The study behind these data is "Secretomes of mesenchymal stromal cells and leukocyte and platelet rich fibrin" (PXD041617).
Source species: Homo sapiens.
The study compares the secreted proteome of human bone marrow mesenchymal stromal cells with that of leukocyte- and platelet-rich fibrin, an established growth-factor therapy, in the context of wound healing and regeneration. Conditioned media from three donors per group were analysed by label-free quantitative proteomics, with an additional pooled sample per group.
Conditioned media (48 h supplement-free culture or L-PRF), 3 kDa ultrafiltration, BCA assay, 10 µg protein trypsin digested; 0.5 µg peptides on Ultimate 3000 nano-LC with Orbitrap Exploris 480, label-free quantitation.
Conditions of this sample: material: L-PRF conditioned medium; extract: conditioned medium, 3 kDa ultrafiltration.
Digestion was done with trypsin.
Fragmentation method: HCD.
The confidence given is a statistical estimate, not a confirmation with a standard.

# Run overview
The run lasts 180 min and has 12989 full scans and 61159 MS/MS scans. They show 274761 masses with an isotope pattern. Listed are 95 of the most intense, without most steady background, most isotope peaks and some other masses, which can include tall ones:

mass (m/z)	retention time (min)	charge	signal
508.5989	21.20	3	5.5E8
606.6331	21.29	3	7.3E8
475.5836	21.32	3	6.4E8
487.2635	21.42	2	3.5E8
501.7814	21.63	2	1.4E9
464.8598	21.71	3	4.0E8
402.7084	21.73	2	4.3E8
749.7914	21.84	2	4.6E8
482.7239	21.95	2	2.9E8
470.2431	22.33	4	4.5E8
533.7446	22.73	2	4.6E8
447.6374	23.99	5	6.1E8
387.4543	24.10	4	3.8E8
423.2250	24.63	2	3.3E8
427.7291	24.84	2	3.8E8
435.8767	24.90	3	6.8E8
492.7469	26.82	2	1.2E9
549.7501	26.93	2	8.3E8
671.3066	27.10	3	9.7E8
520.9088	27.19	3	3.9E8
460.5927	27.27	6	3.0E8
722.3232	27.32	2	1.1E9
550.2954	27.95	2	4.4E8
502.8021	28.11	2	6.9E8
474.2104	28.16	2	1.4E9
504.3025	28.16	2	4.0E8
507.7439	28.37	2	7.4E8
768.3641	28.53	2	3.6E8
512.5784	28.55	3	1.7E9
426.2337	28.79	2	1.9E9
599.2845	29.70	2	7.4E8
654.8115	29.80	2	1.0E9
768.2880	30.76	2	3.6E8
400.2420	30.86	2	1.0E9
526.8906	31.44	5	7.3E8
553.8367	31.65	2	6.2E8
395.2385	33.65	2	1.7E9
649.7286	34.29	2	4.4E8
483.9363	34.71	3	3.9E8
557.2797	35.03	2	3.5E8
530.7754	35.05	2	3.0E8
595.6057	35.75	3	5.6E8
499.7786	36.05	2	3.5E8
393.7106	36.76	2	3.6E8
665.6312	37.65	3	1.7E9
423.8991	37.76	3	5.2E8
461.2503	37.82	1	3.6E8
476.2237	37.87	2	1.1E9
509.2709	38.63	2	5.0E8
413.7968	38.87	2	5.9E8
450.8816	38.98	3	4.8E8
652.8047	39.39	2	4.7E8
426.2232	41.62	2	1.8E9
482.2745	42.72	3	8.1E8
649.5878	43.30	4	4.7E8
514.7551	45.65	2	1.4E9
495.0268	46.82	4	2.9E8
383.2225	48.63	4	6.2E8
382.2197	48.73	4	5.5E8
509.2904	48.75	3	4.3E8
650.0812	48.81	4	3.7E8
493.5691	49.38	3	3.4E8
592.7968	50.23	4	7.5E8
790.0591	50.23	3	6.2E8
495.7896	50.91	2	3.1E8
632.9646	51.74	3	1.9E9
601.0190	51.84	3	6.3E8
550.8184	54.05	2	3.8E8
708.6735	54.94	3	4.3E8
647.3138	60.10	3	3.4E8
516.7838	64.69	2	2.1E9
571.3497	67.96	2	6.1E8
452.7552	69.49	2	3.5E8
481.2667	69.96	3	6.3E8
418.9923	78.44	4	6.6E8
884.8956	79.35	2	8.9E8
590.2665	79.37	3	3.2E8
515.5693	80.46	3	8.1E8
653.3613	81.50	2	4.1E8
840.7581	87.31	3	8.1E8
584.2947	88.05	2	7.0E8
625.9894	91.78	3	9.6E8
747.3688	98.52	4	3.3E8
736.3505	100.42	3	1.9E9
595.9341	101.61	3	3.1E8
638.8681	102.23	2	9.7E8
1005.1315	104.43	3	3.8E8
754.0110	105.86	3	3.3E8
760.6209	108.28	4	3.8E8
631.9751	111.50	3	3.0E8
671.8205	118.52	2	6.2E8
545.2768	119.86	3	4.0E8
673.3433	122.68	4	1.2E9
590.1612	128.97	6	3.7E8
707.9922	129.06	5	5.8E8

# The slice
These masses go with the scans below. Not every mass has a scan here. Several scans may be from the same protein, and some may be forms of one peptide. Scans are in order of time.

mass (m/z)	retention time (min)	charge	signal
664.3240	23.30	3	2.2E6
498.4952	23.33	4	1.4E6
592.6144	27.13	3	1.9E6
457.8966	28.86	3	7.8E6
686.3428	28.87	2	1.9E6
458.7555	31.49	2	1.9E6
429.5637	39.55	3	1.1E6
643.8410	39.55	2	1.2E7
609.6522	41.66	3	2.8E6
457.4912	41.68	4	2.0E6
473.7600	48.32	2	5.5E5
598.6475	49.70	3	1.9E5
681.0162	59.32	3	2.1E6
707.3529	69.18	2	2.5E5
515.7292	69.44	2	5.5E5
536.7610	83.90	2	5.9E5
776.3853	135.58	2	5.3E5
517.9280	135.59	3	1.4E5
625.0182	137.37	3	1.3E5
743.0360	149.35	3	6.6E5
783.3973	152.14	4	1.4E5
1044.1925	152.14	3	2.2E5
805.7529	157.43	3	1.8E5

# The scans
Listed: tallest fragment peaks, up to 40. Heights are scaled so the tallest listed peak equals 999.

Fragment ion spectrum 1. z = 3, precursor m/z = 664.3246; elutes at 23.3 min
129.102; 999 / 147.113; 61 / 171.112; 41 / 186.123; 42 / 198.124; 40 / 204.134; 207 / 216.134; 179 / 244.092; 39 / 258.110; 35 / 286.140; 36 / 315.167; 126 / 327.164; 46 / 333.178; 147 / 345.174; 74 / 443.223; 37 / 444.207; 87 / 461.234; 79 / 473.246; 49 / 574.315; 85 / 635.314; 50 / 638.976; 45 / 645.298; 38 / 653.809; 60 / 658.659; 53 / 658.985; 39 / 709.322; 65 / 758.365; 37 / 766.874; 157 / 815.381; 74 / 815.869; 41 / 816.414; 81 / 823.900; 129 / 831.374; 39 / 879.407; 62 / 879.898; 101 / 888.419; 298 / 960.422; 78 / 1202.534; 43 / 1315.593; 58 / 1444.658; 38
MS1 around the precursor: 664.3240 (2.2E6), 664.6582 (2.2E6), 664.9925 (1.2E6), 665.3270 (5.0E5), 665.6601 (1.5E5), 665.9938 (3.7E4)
Sequence: SKENPRNFSDNQLQEGK
ID confidence: 0.99
From: Transgelin-2 (TAGLN2, P37802)
Peak labels: 147.11 is y1, 204.13 is y2, 333.18 is y3, 461.23 is y4, 574.32 is y5, 816.41 is y7, 766.87 is y13++, 823.90 is y14++, 888.42 is y15++, 635.31 is y16+++, 216.13 is b2, 345.17 is b3, 645.30 is b11++, 709.32 is b12++, 129.10 is y1-H2O, 186.12 is y2-H2O, 315.17 is y3-H2O, 443.22 is y4-H2O, 444.21 is y4-NH3, 758.37 is y13-NH3++, 815.38 is y14-NH3++, 879.41 is y15-H2O++, 879.90 is y15-NH3++, 198.12 is b2-H2O, 327.16 is b3-H2O, 658.66 is p-NH3+++, 244.09 is int EN, 258.11 is int QE

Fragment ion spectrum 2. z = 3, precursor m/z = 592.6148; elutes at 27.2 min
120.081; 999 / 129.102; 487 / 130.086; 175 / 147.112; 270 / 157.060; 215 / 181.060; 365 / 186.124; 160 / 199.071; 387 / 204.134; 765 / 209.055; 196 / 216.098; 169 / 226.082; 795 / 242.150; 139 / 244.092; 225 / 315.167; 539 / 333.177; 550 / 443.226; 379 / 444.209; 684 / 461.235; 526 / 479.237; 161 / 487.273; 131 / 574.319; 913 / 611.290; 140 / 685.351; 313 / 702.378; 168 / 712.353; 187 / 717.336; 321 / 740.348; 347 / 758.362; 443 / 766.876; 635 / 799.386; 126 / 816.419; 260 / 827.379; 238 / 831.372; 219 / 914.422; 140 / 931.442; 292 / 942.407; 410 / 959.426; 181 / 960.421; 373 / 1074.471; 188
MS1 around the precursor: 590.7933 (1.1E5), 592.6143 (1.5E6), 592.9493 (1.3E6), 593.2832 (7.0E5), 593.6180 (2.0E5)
Against scan 1, the neutral mass is about 215.13 Da lighter. Shared peaks include that scan's y1, y2, y3, y4, y5, y7 and y13++.
Sequence: ENPRNFSDNQLQEGK
ID confidence: 0.99
From: Transgelin-2 (TAGLN2, P37802)
Peak labels: 147.11 is y1, 204.13 is y2, 333.18 is y3, 461.24 is y4, 574.32 is y5, 702.38 is y6, 816.42 is y7, 931.44 is y8, 766.88 is y13++, 244.09 is b2, 611.29 is b5, 758.36 is b6, 960.42 is b8, 1074.47 is b9, 129.10 is y1-H2O, 130.09 is y1-NH3, 186.12 is y2-H2O, 315.17 is y3-H2O, 443.23 is y4-H2O, 444.21 is y4-NH3, 685.35 is y6-NH3, 799.39 is y7-NH3, 914.42 is y8-NH3, 226.08 is b2-H2O, 479.24 is b4-H2O, 740.35 is b6-H2O, 827.38 is b7-H2O, 942.41 is b8-H2O, 216.10 is a2, 242.15 is int QL, 717.34 is int PRNFSD, 120.08 is F immonium

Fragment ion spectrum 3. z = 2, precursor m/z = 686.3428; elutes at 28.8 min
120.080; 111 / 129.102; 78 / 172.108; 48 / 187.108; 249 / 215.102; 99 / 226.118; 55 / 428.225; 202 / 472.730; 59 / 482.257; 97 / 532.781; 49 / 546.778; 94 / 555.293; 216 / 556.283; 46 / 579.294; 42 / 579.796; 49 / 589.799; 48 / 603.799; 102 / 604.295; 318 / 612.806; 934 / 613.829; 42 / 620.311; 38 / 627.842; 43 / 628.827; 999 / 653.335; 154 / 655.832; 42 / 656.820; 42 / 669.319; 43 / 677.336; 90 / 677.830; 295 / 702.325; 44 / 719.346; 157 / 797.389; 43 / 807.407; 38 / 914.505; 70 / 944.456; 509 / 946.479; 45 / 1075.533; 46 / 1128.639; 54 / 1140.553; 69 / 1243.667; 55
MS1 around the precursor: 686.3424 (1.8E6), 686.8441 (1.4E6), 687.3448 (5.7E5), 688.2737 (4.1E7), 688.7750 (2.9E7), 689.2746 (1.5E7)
Sequence: DVGRPQPGRENF
ID confidence: 0.99
From: Transgelin-2 (TAGLN2, P37802)
Peak labels: 719.35 is y6, 944.46 is y8, 472.73 is y8++, 579.29 is y10++, 628.83 is y11++, 215.10 is b2, 428.23 is b4, 653.34 is b6, 807.41 is b8, 482.26 is b9++, 546.78 is b10++, 603.80 is b11++, 702.33 is y6-NH3, 1140.55 is y10-NH3, 620.31 is y11-NH3++, 946.48 is b9-NH3, 1075.53 is b10-NH3, 187.11 is a2, 677.34 is p-H2O++, 677.83 is p-NH3++, 226.12 is int PQ, 120.08 is F immonium, 579.80 is y10++ isotope

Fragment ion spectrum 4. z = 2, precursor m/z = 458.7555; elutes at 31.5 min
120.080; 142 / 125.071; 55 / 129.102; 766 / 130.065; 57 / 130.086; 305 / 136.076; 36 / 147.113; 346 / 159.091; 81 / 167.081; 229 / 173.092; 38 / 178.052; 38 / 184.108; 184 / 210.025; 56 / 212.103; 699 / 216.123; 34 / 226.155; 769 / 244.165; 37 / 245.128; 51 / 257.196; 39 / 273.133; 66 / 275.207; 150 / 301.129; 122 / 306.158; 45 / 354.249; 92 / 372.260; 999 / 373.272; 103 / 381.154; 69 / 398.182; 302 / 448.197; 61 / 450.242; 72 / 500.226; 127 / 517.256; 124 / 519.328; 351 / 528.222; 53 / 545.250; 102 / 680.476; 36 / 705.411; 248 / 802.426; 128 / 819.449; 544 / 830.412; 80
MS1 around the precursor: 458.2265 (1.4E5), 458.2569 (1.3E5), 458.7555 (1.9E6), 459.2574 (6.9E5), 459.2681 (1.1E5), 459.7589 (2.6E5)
Sequence: PNWFPKK
ID confidence: 0.99
From: Transgelin-2 (TAGLN2, P37802)
Peak labels: 147.11 is y1, 275.21 is y2, 372.26 is y3, 519.33 is y4, 705.41 is y5, 819.45 is y6, 212.10 is b2, 398.18 is b3, 545.25 is b4, 129.10 is y1-H2O, 130.09 is y1-NH3, 257.20 is y2-H2O, 354.25 is y3-H2O, 802.43 is y6-NH3, 381.15 is b3-NH3, 528.22 is b4-NH3, 184.11 is a2, 517.26 is a4, 450.24 is p-NH3++, 226.16 is int PK, 245.13 is int FP, 273.13 is int NW-CO, 301.13 is int NW, 448.20 is int NWF, 120.08 is F immonium, 159.09 is W immonium

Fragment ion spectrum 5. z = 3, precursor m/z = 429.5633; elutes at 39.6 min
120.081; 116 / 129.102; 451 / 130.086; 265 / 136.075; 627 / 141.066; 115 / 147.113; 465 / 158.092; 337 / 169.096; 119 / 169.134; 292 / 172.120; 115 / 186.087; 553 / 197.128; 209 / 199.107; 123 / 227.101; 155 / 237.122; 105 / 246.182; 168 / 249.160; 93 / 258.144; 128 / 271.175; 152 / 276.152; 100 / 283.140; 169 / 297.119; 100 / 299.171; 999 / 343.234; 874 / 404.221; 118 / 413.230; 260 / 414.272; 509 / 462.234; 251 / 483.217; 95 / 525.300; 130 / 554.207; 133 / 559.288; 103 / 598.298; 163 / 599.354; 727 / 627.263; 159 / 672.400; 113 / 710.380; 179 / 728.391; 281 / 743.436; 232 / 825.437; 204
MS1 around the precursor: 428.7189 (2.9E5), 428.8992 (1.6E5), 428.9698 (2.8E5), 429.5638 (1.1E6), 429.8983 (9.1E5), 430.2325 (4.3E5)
Sequence: NALYPEGQAPVK
ID confidence: 0.99
From: Transgelin-2 (TAGLN2, P37802)
Peak labels: 147.11 is y1, 246.18 is y2, 343.23 is y3, 172.12 is y3++, 414.27 is y4, 599.35 is y6, 728.39 is y7, 825.44 is y8, 413.23 is y8++, 186.09 is b2, 299.17 is b3, 462.23 is b4, 559.29 is b5, 129.10 is y1-H2O, 130.09 is y1-NH3, 525.30 is y5-NH3, 710.38 is y7-H2O, 404.22 is y8-H2O++, 158.09 is a2, 271.18 is a3, 169.10 is int AP, 169.13 is int PV-CO, 197.13 is int PV, 199.11 is int PE-CO, 227.10 is int PE, 483.22 is int PEGQA, 136.08 is Y immonium

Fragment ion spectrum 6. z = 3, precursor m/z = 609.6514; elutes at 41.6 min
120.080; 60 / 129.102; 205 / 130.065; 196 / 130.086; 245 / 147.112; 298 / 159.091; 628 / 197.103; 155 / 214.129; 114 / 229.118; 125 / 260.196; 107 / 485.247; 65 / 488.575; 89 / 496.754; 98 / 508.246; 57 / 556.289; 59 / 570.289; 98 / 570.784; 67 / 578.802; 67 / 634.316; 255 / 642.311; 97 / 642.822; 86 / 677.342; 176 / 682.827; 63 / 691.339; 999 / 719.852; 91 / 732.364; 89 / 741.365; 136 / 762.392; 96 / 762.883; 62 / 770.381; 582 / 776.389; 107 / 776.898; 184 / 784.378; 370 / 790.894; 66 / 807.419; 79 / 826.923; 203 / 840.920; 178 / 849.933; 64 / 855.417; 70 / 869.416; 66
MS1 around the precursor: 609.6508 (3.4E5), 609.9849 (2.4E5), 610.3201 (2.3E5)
Sequence: GRPQPGRENFQNWLK
ID confidence: 0.99
From: Transgelin-2 (TAGLN2, P37802)
Peak labels: 147.11 is y1, 260.20 is y2, 807.42 is y13++, 214.13 is b2, 496.75 is b9++, 570.29 is b10++, 634.32 is b11++, 691.34 is b12++, 784.38 is b13++, 840.92 is b14++, 129.10 is y1-H2O, 130.09 is y1-NH3, 197.10 is b2-NH3, 682.83 is b12-NH3++, 120.08 is F immonium, 159.09 is W immonium

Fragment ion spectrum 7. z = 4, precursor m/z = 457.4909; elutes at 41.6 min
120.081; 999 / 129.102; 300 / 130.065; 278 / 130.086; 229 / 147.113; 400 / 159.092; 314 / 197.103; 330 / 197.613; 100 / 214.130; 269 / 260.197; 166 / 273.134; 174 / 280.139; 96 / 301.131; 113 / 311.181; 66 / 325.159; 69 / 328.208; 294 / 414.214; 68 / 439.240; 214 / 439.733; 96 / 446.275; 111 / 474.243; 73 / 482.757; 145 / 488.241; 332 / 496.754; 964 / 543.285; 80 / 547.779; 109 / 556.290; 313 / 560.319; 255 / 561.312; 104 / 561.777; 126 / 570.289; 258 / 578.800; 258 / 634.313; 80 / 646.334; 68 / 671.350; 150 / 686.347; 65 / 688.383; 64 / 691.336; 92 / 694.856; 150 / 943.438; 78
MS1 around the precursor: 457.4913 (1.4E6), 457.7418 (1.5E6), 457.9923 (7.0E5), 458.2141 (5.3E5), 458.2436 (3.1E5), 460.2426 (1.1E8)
The same neutral mass as scan 6, at another charge and at about the same time. Shared peaks include that scan's b2, b9++, b10++, b11++, b12++, y1 and y2.
Sequence: GRPQPGRENFQNWLK
ID confidence: 0.99
From: Transgelin-2 (TAGLN2, P37802)
Peak labels: 147.11 is y1, 260.20 is y2, 446.28 is y3, 560.32 is y4, 688.38 is y5, 646.33 is y10++, 694.86 is y11++, 214.13 is b2, 311.18 is b3, 439.24 is b4, 439.73 is b8++, 496.75 is b9++, 570.29 is b10++, 634.31 is b11++, 691.34 is b12++, 129.10 is y1-H2O, 130.09 is y1-NH3, 671.35 is y5-NH3, 686.35 is y11-NH3++, 197.10 is b2-NH3, 488.24 is b9-NH3++, 561.78 is b10-NH3++, 273.13 is int NW-CO, 301.13 is int NW, 414.21 is int NWL, 120.08 is F immonium, 159.09 is W immonium

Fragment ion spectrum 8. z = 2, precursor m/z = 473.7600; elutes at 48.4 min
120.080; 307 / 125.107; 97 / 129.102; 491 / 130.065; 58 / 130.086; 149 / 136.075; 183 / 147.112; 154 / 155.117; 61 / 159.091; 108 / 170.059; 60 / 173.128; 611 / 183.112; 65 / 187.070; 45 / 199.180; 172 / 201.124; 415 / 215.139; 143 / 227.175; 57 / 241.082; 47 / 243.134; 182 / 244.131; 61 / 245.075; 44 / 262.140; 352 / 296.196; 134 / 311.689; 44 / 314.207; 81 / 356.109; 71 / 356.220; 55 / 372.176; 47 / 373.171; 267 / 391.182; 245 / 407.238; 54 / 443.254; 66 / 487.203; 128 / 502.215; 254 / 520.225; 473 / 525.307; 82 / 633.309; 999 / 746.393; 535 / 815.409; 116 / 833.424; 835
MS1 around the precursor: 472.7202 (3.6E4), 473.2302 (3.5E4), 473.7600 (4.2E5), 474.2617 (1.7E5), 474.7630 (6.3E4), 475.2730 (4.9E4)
Sequence: LSILEEDK
ID confidence: 0.99
From: SUMO-conjugating enzyme UBC9 (UBE2I, P63279)
Peak labels: 147.11 is y1, 262.14 is y2, 391.18 is y3, 520.23 is y4, 633.31 is y5, 746.39 is y6, 833.42 is y7, 201.12 is b2, 314.21 is b3, 129.10 is y1-H2O, 130.09 is y1-NH3, 244.13 is y2-H2O, 373.17 is y3-H2O, 502.22 is y4-H2O, 815.41 is y7-H2O, 183.11 is b2-H2O, 296.20 is b3-H2O, 173.13 is a2, 199.18 is int IL-CO, 215.14 is int LE-CO, 227.18 is int IL, 243.13 is int LE, 245.08 is int ED, 356.22 is int ILE, 372.18 is int LEE, 443.25 is int SILE, 487.20 is int LEED

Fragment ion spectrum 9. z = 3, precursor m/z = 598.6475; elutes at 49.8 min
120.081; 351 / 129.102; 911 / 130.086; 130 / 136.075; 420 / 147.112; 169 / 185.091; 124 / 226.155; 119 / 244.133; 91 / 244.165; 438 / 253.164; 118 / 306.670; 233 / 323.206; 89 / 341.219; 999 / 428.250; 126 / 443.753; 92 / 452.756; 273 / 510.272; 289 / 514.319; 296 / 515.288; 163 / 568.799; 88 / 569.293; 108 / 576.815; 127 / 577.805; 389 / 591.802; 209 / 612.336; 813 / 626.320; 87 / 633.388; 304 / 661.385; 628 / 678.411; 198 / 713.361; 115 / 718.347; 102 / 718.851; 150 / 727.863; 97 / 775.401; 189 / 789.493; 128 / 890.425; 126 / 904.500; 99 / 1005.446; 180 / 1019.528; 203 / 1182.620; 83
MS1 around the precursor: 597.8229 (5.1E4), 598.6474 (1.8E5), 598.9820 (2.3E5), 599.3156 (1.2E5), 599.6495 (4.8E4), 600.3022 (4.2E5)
Sequence: LRMLFKDDYPSSPPK
ID confidence: 0.99
From: SUMO-conjugating enzyme UBC9 (UBE2I, P63279)
Peak labels: 147.11 is y1, 244.17 is y2, 341.22 is y3, 428.25 is y4, 515.29 is y5, 612.34 is y6, 306.67 is y6++, 775.40 is y7, 890.43 is y8, 1005.45 is y9, 514.32 is b4, 661.39 is b5, 789.49 is b6, 904.50 is b7, 452.76 is b7++, 1019.53 is b8, 510.27 is b8++, 591.80 is b9++, 129.10 is y1-H2O, 130.09 is y1-NH3, 226.16 is y2-H2O, 323.21 is y3-H2O, 253.16 is b2-NH3, 443.75 is b7-H2O++, 718.35 is b12-H2O++, 718.85 is b12-NH3++, 633.39 is a5, 185.09 is int PS, 120.08 is F immonium, 136.08 is Y immonium

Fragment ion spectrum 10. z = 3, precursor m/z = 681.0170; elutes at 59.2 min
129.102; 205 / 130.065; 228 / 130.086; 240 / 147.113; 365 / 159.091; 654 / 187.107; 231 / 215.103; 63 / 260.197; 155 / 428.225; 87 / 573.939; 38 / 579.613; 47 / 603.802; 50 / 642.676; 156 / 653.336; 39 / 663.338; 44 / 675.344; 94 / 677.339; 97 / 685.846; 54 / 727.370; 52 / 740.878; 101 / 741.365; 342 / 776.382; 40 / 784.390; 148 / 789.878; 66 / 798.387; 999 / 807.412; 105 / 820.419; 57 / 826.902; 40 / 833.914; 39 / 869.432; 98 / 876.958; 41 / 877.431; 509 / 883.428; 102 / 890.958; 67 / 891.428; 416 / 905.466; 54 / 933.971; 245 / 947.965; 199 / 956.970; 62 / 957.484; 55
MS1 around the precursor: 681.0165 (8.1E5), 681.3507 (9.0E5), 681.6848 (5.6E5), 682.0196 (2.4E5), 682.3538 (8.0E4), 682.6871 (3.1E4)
Compared with scan 7, the neutral mass is about 214.09 Da heavier. The peaks in common include scan 7's y1 and y2. Moved by the same mass, divided by the ion's charge: scan 7's b2 to 428.23 (b4 here), b4 to 653.34 (b6 here), b9++ to 603.80 (b11++ here), b10++ to 677.34 (b12++ here), b11++ to 741.37 (b13++ here).
Sequence: DVGRPQPGRENFQNWLK
ID confidence: 0.99
From: Transgelin-2 (TAGLN2, P37802)
Peak labels: 147.11 is y1, 260.20 is y2, 642.68 is y16+++, 215.10 is b2, 428.23 is b4, 653.34 is b6, 807.41 is b8, 603.80 is b11++, 677.34 is b12++, 741.37 is b13++, 798.39 is b14++, 891.43 is b15++, 947.97 is b16++, 129.10 is y1-H2O, 130.09 is y1-NH3, 685.85 is y11-H2O++, 876.96 is y14-NH3++, 905.47 is y15-NH3++, 789.88 is b14-NH3++, 187.11 is a2, 675.34 is p-NH3+++, 159.09 is W immonium

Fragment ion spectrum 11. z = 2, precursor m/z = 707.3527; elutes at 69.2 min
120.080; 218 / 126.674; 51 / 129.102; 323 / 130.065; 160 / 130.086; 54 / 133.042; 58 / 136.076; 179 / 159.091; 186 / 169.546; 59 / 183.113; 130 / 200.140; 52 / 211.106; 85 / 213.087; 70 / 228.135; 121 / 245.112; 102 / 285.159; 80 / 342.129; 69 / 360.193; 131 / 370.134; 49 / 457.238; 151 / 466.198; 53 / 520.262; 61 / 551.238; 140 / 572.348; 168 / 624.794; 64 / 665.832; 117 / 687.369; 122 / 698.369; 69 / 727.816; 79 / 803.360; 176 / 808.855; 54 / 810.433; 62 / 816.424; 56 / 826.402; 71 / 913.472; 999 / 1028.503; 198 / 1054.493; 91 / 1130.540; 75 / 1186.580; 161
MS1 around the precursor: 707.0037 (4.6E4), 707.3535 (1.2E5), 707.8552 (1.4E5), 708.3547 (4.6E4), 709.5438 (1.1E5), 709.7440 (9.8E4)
Sequence: LNGTDPEDVIRNA
ID confidence: 0.99
From: Myosin regulatory light chain 12A (MYL12A, P19105) (or a close relative)
Peak labels: 360.19 is y3, 572.35 is y5, 687.37 is y6, 816.42 is y7, 913.47 is y8, 457.24 is y8++, 1028.50 is y9, 1186.58 is y11, 228.14 is b2, 285.16 is b3, 1054.49 is b10, 211.11 is b2-NH3, 200.14 is a2, 213.09 is int DP, 342.13 is int DPE

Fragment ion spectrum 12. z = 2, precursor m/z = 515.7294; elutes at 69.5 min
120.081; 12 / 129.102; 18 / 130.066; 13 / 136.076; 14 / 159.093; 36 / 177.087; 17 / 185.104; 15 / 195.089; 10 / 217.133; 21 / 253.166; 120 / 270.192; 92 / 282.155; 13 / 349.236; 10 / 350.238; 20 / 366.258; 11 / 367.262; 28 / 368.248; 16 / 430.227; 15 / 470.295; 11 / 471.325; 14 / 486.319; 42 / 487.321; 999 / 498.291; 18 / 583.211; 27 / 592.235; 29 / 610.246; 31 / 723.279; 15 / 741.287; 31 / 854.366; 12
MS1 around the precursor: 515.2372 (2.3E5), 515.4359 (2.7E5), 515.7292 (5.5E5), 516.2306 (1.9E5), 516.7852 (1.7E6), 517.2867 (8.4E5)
Sequence: EDLHDMLAS
ID confidence: 0.75
From: Myosin regulatory light chain 12A (MYL12A, P19105) (or a close relative), if the peptide is right
Peak labels: 177.09 is y2, 610.25 is b5, 741.29 is b6, 854.37 is b7, 592.24 is b5-H2O, 723.28 is b6-H2O

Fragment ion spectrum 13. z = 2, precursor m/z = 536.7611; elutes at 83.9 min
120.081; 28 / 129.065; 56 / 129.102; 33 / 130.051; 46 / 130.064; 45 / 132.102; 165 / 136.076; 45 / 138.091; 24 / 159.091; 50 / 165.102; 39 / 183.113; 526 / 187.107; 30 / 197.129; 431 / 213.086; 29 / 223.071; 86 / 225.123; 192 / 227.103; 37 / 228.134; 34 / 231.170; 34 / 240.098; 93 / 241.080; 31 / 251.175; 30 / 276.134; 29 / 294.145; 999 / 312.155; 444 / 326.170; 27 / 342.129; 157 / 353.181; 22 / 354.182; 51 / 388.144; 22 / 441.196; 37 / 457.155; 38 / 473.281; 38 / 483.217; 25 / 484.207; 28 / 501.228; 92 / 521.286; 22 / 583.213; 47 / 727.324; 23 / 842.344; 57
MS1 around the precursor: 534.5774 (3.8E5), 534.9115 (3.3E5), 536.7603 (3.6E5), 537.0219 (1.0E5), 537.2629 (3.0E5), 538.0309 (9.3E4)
Sequence: LNGTDPEDVI
ID confidence: 0.85
From: Myosin regulatory light chain 12A (MYL12A, P19105) (or a close relative)
Peak labels: 132.10 is y1, 231.17 is y2, 228.13 is b2, 501.23 is b5, 727.32 is b7, 842.34 is b8, 483.22 is b5-H2O, 484.21 is b5-NH3

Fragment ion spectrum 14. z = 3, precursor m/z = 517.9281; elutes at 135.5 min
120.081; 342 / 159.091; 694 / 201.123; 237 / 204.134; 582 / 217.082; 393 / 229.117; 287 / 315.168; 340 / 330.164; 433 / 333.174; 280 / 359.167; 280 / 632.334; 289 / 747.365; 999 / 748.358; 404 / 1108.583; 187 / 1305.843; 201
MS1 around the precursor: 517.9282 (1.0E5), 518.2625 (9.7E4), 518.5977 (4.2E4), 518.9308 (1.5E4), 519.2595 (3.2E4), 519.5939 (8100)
Sequence: TDIFQTVDLWEGK
ID confidence: 0.99
From: Transgelin-2 (TAGLN2, P37802) (or a close relative)
Peak labels: 204.13 is y2, 333.17 is y3, 632.33 is y5, 747.37 is y6, 217.08 is b2, 330.16 is b3, 315.17 is y3-H2O, 201.12 is int TV, 229.12 is int DI, 120.08 is F immonium, 159.09 is W immonium

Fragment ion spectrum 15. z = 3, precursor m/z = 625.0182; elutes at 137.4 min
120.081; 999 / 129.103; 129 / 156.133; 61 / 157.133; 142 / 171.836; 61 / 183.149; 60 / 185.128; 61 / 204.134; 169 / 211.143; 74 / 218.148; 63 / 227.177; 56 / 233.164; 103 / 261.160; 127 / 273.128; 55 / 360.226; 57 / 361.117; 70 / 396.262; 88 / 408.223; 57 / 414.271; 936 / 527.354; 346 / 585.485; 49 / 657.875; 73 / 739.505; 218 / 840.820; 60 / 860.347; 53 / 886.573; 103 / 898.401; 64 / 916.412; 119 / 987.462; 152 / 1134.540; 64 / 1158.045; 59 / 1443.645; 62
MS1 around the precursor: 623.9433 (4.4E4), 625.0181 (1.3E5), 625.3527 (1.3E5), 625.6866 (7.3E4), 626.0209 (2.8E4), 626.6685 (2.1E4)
Sequence: ALIC(cam)EASGGGAFLVLPLGK
ID confidence: 0.90
From: Coronin-1A (CORO1A, P31146)
Peak labels: 204.13 is y2, 414.27 is y4, 527.35 is y5, 739.51 is y7, 886.57 is y8, 185.13 is b2, 916.41 is b10, 987.46 is b11, 129.10 is y1-H2O, 396.26 is y4-H2O, 898.40 is b10-H2O, 157.13 is a2, 183.15 is int LP-CO, 211.14 is int LP, 227.18 is int LI, 233.16 is int FL-CO, 261.16 is int FL, 360.23 is int FLV, 361.12 is int C(cam)EA, 120.08 is F immonium

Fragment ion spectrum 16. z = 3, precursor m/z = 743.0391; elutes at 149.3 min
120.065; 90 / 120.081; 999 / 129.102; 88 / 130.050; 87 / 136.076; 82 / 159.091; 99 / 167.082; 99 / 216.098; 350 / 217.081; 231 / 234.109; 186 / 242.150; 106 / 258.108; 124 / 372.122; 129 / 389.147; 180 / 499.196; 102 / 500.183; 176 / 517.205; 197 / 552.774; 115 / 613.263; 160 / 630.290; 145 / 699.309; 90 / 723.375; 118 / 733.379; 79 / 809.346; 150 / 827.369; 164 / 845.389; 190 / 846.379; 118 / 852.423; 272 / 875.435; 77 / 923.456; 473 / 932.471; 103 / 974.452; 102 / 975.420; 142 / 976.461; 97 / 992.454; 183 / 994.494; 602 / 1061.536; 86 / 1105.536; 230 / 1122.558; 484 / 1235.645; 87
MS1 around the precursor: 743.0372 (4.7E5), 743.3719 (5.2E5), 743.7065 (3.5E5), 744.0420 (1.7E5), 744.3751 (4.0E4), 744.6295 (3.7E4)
Sequence: QMEQISQFLQAAERYGINT
ID confidence: 0.90
From: Transgelin-2 (TAGLN2, P37802)
Peak labels: 120.07 is y1, 234.11 is y2, 723.38 is y6, 852.42 is y7, 923.46 is y8, 994.49 is y9, 1122.56 is y10, 1235.65 is y11, 389.15 is b3, 517.21 is b4, 630.29 is b5, 845.39 is b7, 992.45 is b8, 1105.54 is b9, 216.10 is y2-H2O, 217.08 is y2-NH3, 552.77 is y10-H2O++, 372.12 is b3-NH3, 499.20 is b4-H2O, 500.18 is b4-NH3, 613.26 is b5-NH3, 699.31 is b6-H2O, 827.37 is b7-H2O, 974.45 is b8-H2O, 975.42 is b8-NH3, 242.15 is int QI, 258.11 is int EQ, 120.08 is F immonium, 136.08 is Y immonium

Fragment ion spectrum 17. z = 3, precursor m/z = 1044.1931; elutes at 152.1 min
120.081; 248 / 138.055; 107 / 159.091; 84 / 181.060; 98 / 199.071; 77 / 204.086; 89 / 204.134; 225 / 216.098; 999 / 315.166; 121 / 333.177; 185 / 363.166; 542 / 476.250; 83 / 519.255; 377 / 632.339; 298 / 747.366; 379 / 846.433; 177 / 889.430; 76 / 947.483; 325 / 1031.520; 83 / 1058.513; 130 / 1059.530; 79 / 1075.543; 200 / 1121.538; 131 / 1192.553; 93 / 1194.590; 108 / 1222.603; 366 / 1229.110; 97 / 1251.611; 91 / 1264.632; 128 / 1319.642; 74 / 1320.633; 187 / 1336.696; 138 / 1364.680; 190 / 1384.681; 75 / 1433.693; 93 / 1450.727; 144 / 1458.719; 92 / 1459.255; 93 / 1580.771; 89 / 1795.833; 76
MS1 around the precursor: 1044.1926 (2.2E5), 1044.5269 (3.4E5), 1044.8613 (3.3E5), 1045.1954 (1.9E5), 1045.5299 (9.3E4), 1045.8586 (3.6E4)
Relative to scan 14, the neutral mass is about 1578.79 Da heavier. The peaks in common include scan 14's y2, y3, y5 and y6.
Sequence: SQFLQAAERYGINTTDIFQTVDLWEGK
ID confidence: 0.99
From: Transgelin-2 (TAGLN2, P37802)
Peak labels: 204.13 is y2, 333.18 is y3, 519.26 is y4, 632.34 is y5, 747.37 is y6, 846.43 is y7, 947.48 is y8, 1075.54 is y9, 1222.60 is y10, 1450.73 is y12, 216.10 is b2, 363.17 is b3, 476.25 is b4, 1031.52 is b9, 1194.59 is b10, 1251.61 is b11, 315.17 is y3-H2O, 1058.51 is y9-NH3, 1433.69 is y12-NH3, 1319.64 is y23-NH3++, 199.07 is b2-NH3, 889.43 is b16-H2O++, 120.08 is F immonium, 159.09 is W immonium

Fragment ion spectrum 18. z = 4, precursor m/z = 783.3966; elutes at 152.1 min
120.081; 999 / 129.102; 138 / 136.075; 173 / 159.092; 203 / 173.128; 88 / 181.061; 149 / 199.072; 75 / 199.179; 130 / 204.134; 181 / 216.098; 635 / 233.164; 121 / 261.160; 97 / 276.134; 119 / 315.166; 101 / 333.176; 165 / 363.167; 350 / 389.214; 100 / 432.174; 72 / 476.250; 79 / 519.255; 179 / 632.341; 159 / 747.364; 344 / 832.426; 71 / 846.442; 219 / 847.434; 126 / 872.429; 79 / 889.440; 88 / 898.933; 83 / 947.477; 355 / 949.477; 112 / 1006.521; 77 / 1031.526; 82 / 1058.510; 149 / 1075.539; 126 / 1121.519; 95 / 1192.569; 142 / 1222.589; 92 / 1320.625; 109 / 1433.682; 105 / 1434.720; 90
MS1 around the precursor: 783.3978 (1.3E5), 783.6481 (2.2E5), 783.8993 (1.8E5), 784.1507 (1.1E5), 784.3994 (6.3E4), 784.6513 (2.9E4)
Same neutral mass as scan 17, at another charge and at about the same time. Shared peaks include scan 17's y2, y3, y4, y5, y6, y7, y8 and y9.
Sequence: SQFLQAAERYGINTTDIFQTVDLWEGK
ID confidence: 0.99
From: Transgelin-2 (TAGLN2, P37802)
Peak labels: 204.13 is y2, 333.18 is y3, 519.26 is y4, 632.34 is y5, 747.36 is y6, 846.44 is y7, 947.48 is y8, 1075.54 is y9, 216.10 is b2, 363.17 is b3, 476.25 is b4, 1031.53 is b9, 129.10 is y1-H2O, 315.17 is y3-H2O, 1058.51 is y9-NH3, 1433.68 is y12-NH3, 199.07 is b2-NH3, 889.44 is b16-H2O++, 233.16 is int FL-CO, 261.16 is int FL, 276.13 is int QF, 432.17 is int NTTD, 120.08 is F immonium, 136.08 is Y immonium, 159.09 is W immonium

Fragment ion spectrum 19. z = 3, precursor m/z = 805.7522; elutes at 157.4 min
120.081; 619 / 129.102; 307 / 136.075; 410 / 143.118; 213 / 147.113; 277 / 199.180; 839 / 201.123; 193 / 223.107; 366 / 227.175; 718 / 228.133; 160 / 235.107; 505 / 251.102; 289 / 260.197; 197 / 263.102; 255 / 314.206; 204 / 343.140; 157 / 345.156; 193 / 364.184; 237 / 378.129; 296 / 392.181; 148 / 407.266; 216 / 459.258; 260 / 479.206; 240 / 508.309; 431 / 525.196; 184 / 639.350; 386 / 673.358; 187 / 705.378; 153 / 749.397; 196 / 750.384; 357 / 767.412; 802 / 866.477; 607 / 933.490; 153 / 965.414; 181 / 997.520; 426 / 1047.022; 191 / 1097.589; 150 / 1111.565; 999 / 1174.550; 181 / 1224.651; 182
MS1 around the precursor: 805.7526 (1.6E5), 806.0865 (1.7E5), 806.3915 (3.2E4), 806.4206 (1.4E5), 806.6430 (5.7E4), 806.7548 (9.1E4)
Sequence: LLSYLDVEGNSINMVQMTFLK
ID confidence: 0.99
From: Collagen alpha-1(XI) chain (COL11A1, P12107)
Peak labels: 147.11 is y1, 260.20 is y2, 407.27 is y3, 508.31 is y4, 639.35 is y5, 767.41 is y6, 866.48 is y7, 997.52 is y8, 1111.57 is y9, 1224.65 is y10, 227.18 is b2, 314.21 is b3, 705.38 is b6, 933.49 is b8, 129.10 is y1-H2O, 749.40 is y6-H2O, 750.38 is y6-NH3, 459.26 is b4-H2O, 1174.55 is b11-NH3, 199.18 is a2, 201.12 is int LS, 223.11 is int SY-CO, 228.13 is int IN, 251.10 is int SY, 345.16 is int NMV, 364.18 is int LSY, 392.18 is int YLD, 120.08 is F immonium, 136.08 is Y immonium

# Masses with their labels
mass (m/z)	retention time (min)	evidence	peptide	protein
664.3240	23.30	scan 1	SKENPRNFSDNQLQEGK	TAGLN2
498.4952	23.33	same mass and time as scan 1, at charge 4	SKENPRNFSDNQLQEGK	TAGLN2
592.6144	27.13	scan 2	ENPRNFSDNQLQEGK	TAGLN2
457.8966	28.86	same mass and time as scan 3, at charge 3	DVGRPQPGRENF	TAGLN2
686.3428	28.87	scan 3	DVGRPQPGRENF	TAGLN2
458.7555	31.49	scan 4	PNWFPKK	TAGLN2
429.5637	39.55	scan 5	NALYPEGQAPVK	TAGLN2
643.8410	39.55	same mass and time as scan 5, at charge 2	NALYPEGQAPVK	TAGLN2
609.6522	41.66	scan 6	GRPQPGRENFQNWLK	TAGLN2
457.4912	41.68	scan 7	GRPQPGRENFQNWLK	TAGLN2
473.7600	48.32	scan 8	LSILEEDK	UBE2I
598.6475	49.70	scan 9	LRMLFKDDYPSSPPK	UBE2I
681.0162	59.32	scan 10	DVGRPQPGRENFQNWLK	TAGLN2
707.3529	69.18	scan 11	LNGTDPEDVIRNA	MYL12A (or a close relative)
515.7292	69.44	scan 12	EDLHDMLAS (uncertain)	MYL12A (or a close relative), if the peptide is right
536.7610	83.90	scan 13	LNGTDPEDVI	MYL12A (or a close relative)
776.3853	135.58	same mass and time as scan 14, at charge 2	TDIFQTVDLWEGK	TAGLN2 (or a close relative)
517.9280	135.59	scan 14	TDIFQTVDLWEGK	TAGLN2 (or a close relative)
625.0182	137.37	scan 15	ALIC(cam)EASGGGAFLVLPLGK	CORO1A
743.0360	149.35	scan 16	QMEQISQFLQAAERYGINT	TAGLN2
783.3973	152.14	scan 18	SQFLQAAERYGINTTDIFQTVDLWEGK	TAGLN2
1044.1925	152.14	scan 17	SQFLQAAERYGINTTDIFQTVDLWEGK	TAGLN2
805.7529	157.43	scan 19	LLSYLDVEGNSINMVQMTFLK	COL11A1

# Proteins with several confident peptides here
- Scans 1, 2, 3, 4, 5, 6, 7, 10, 14, 16, 17 and 18: 10 peptides of Transgelin-2 (TAGLN2, P37802). These scans cover residues 41-57, 67-78, 89-120 and 148-171 of its 199 residues. 1 of the peptides could also come from a close relative.
- Scans 8 and 9: 2 peptides of SUMO-conjugating enzyme UBC9 (UBE2I, P63279). These scans cover residues 60-74 and 94-101 of its 158 residues.
- Scans 11 and 13: 2 peptides of Myosin regulatory light chain 12A (MYL12A, P19105). These scans cover residues 93-105 of its 171 residues. Each could also come from a close relative. Scan 12 may belong here too.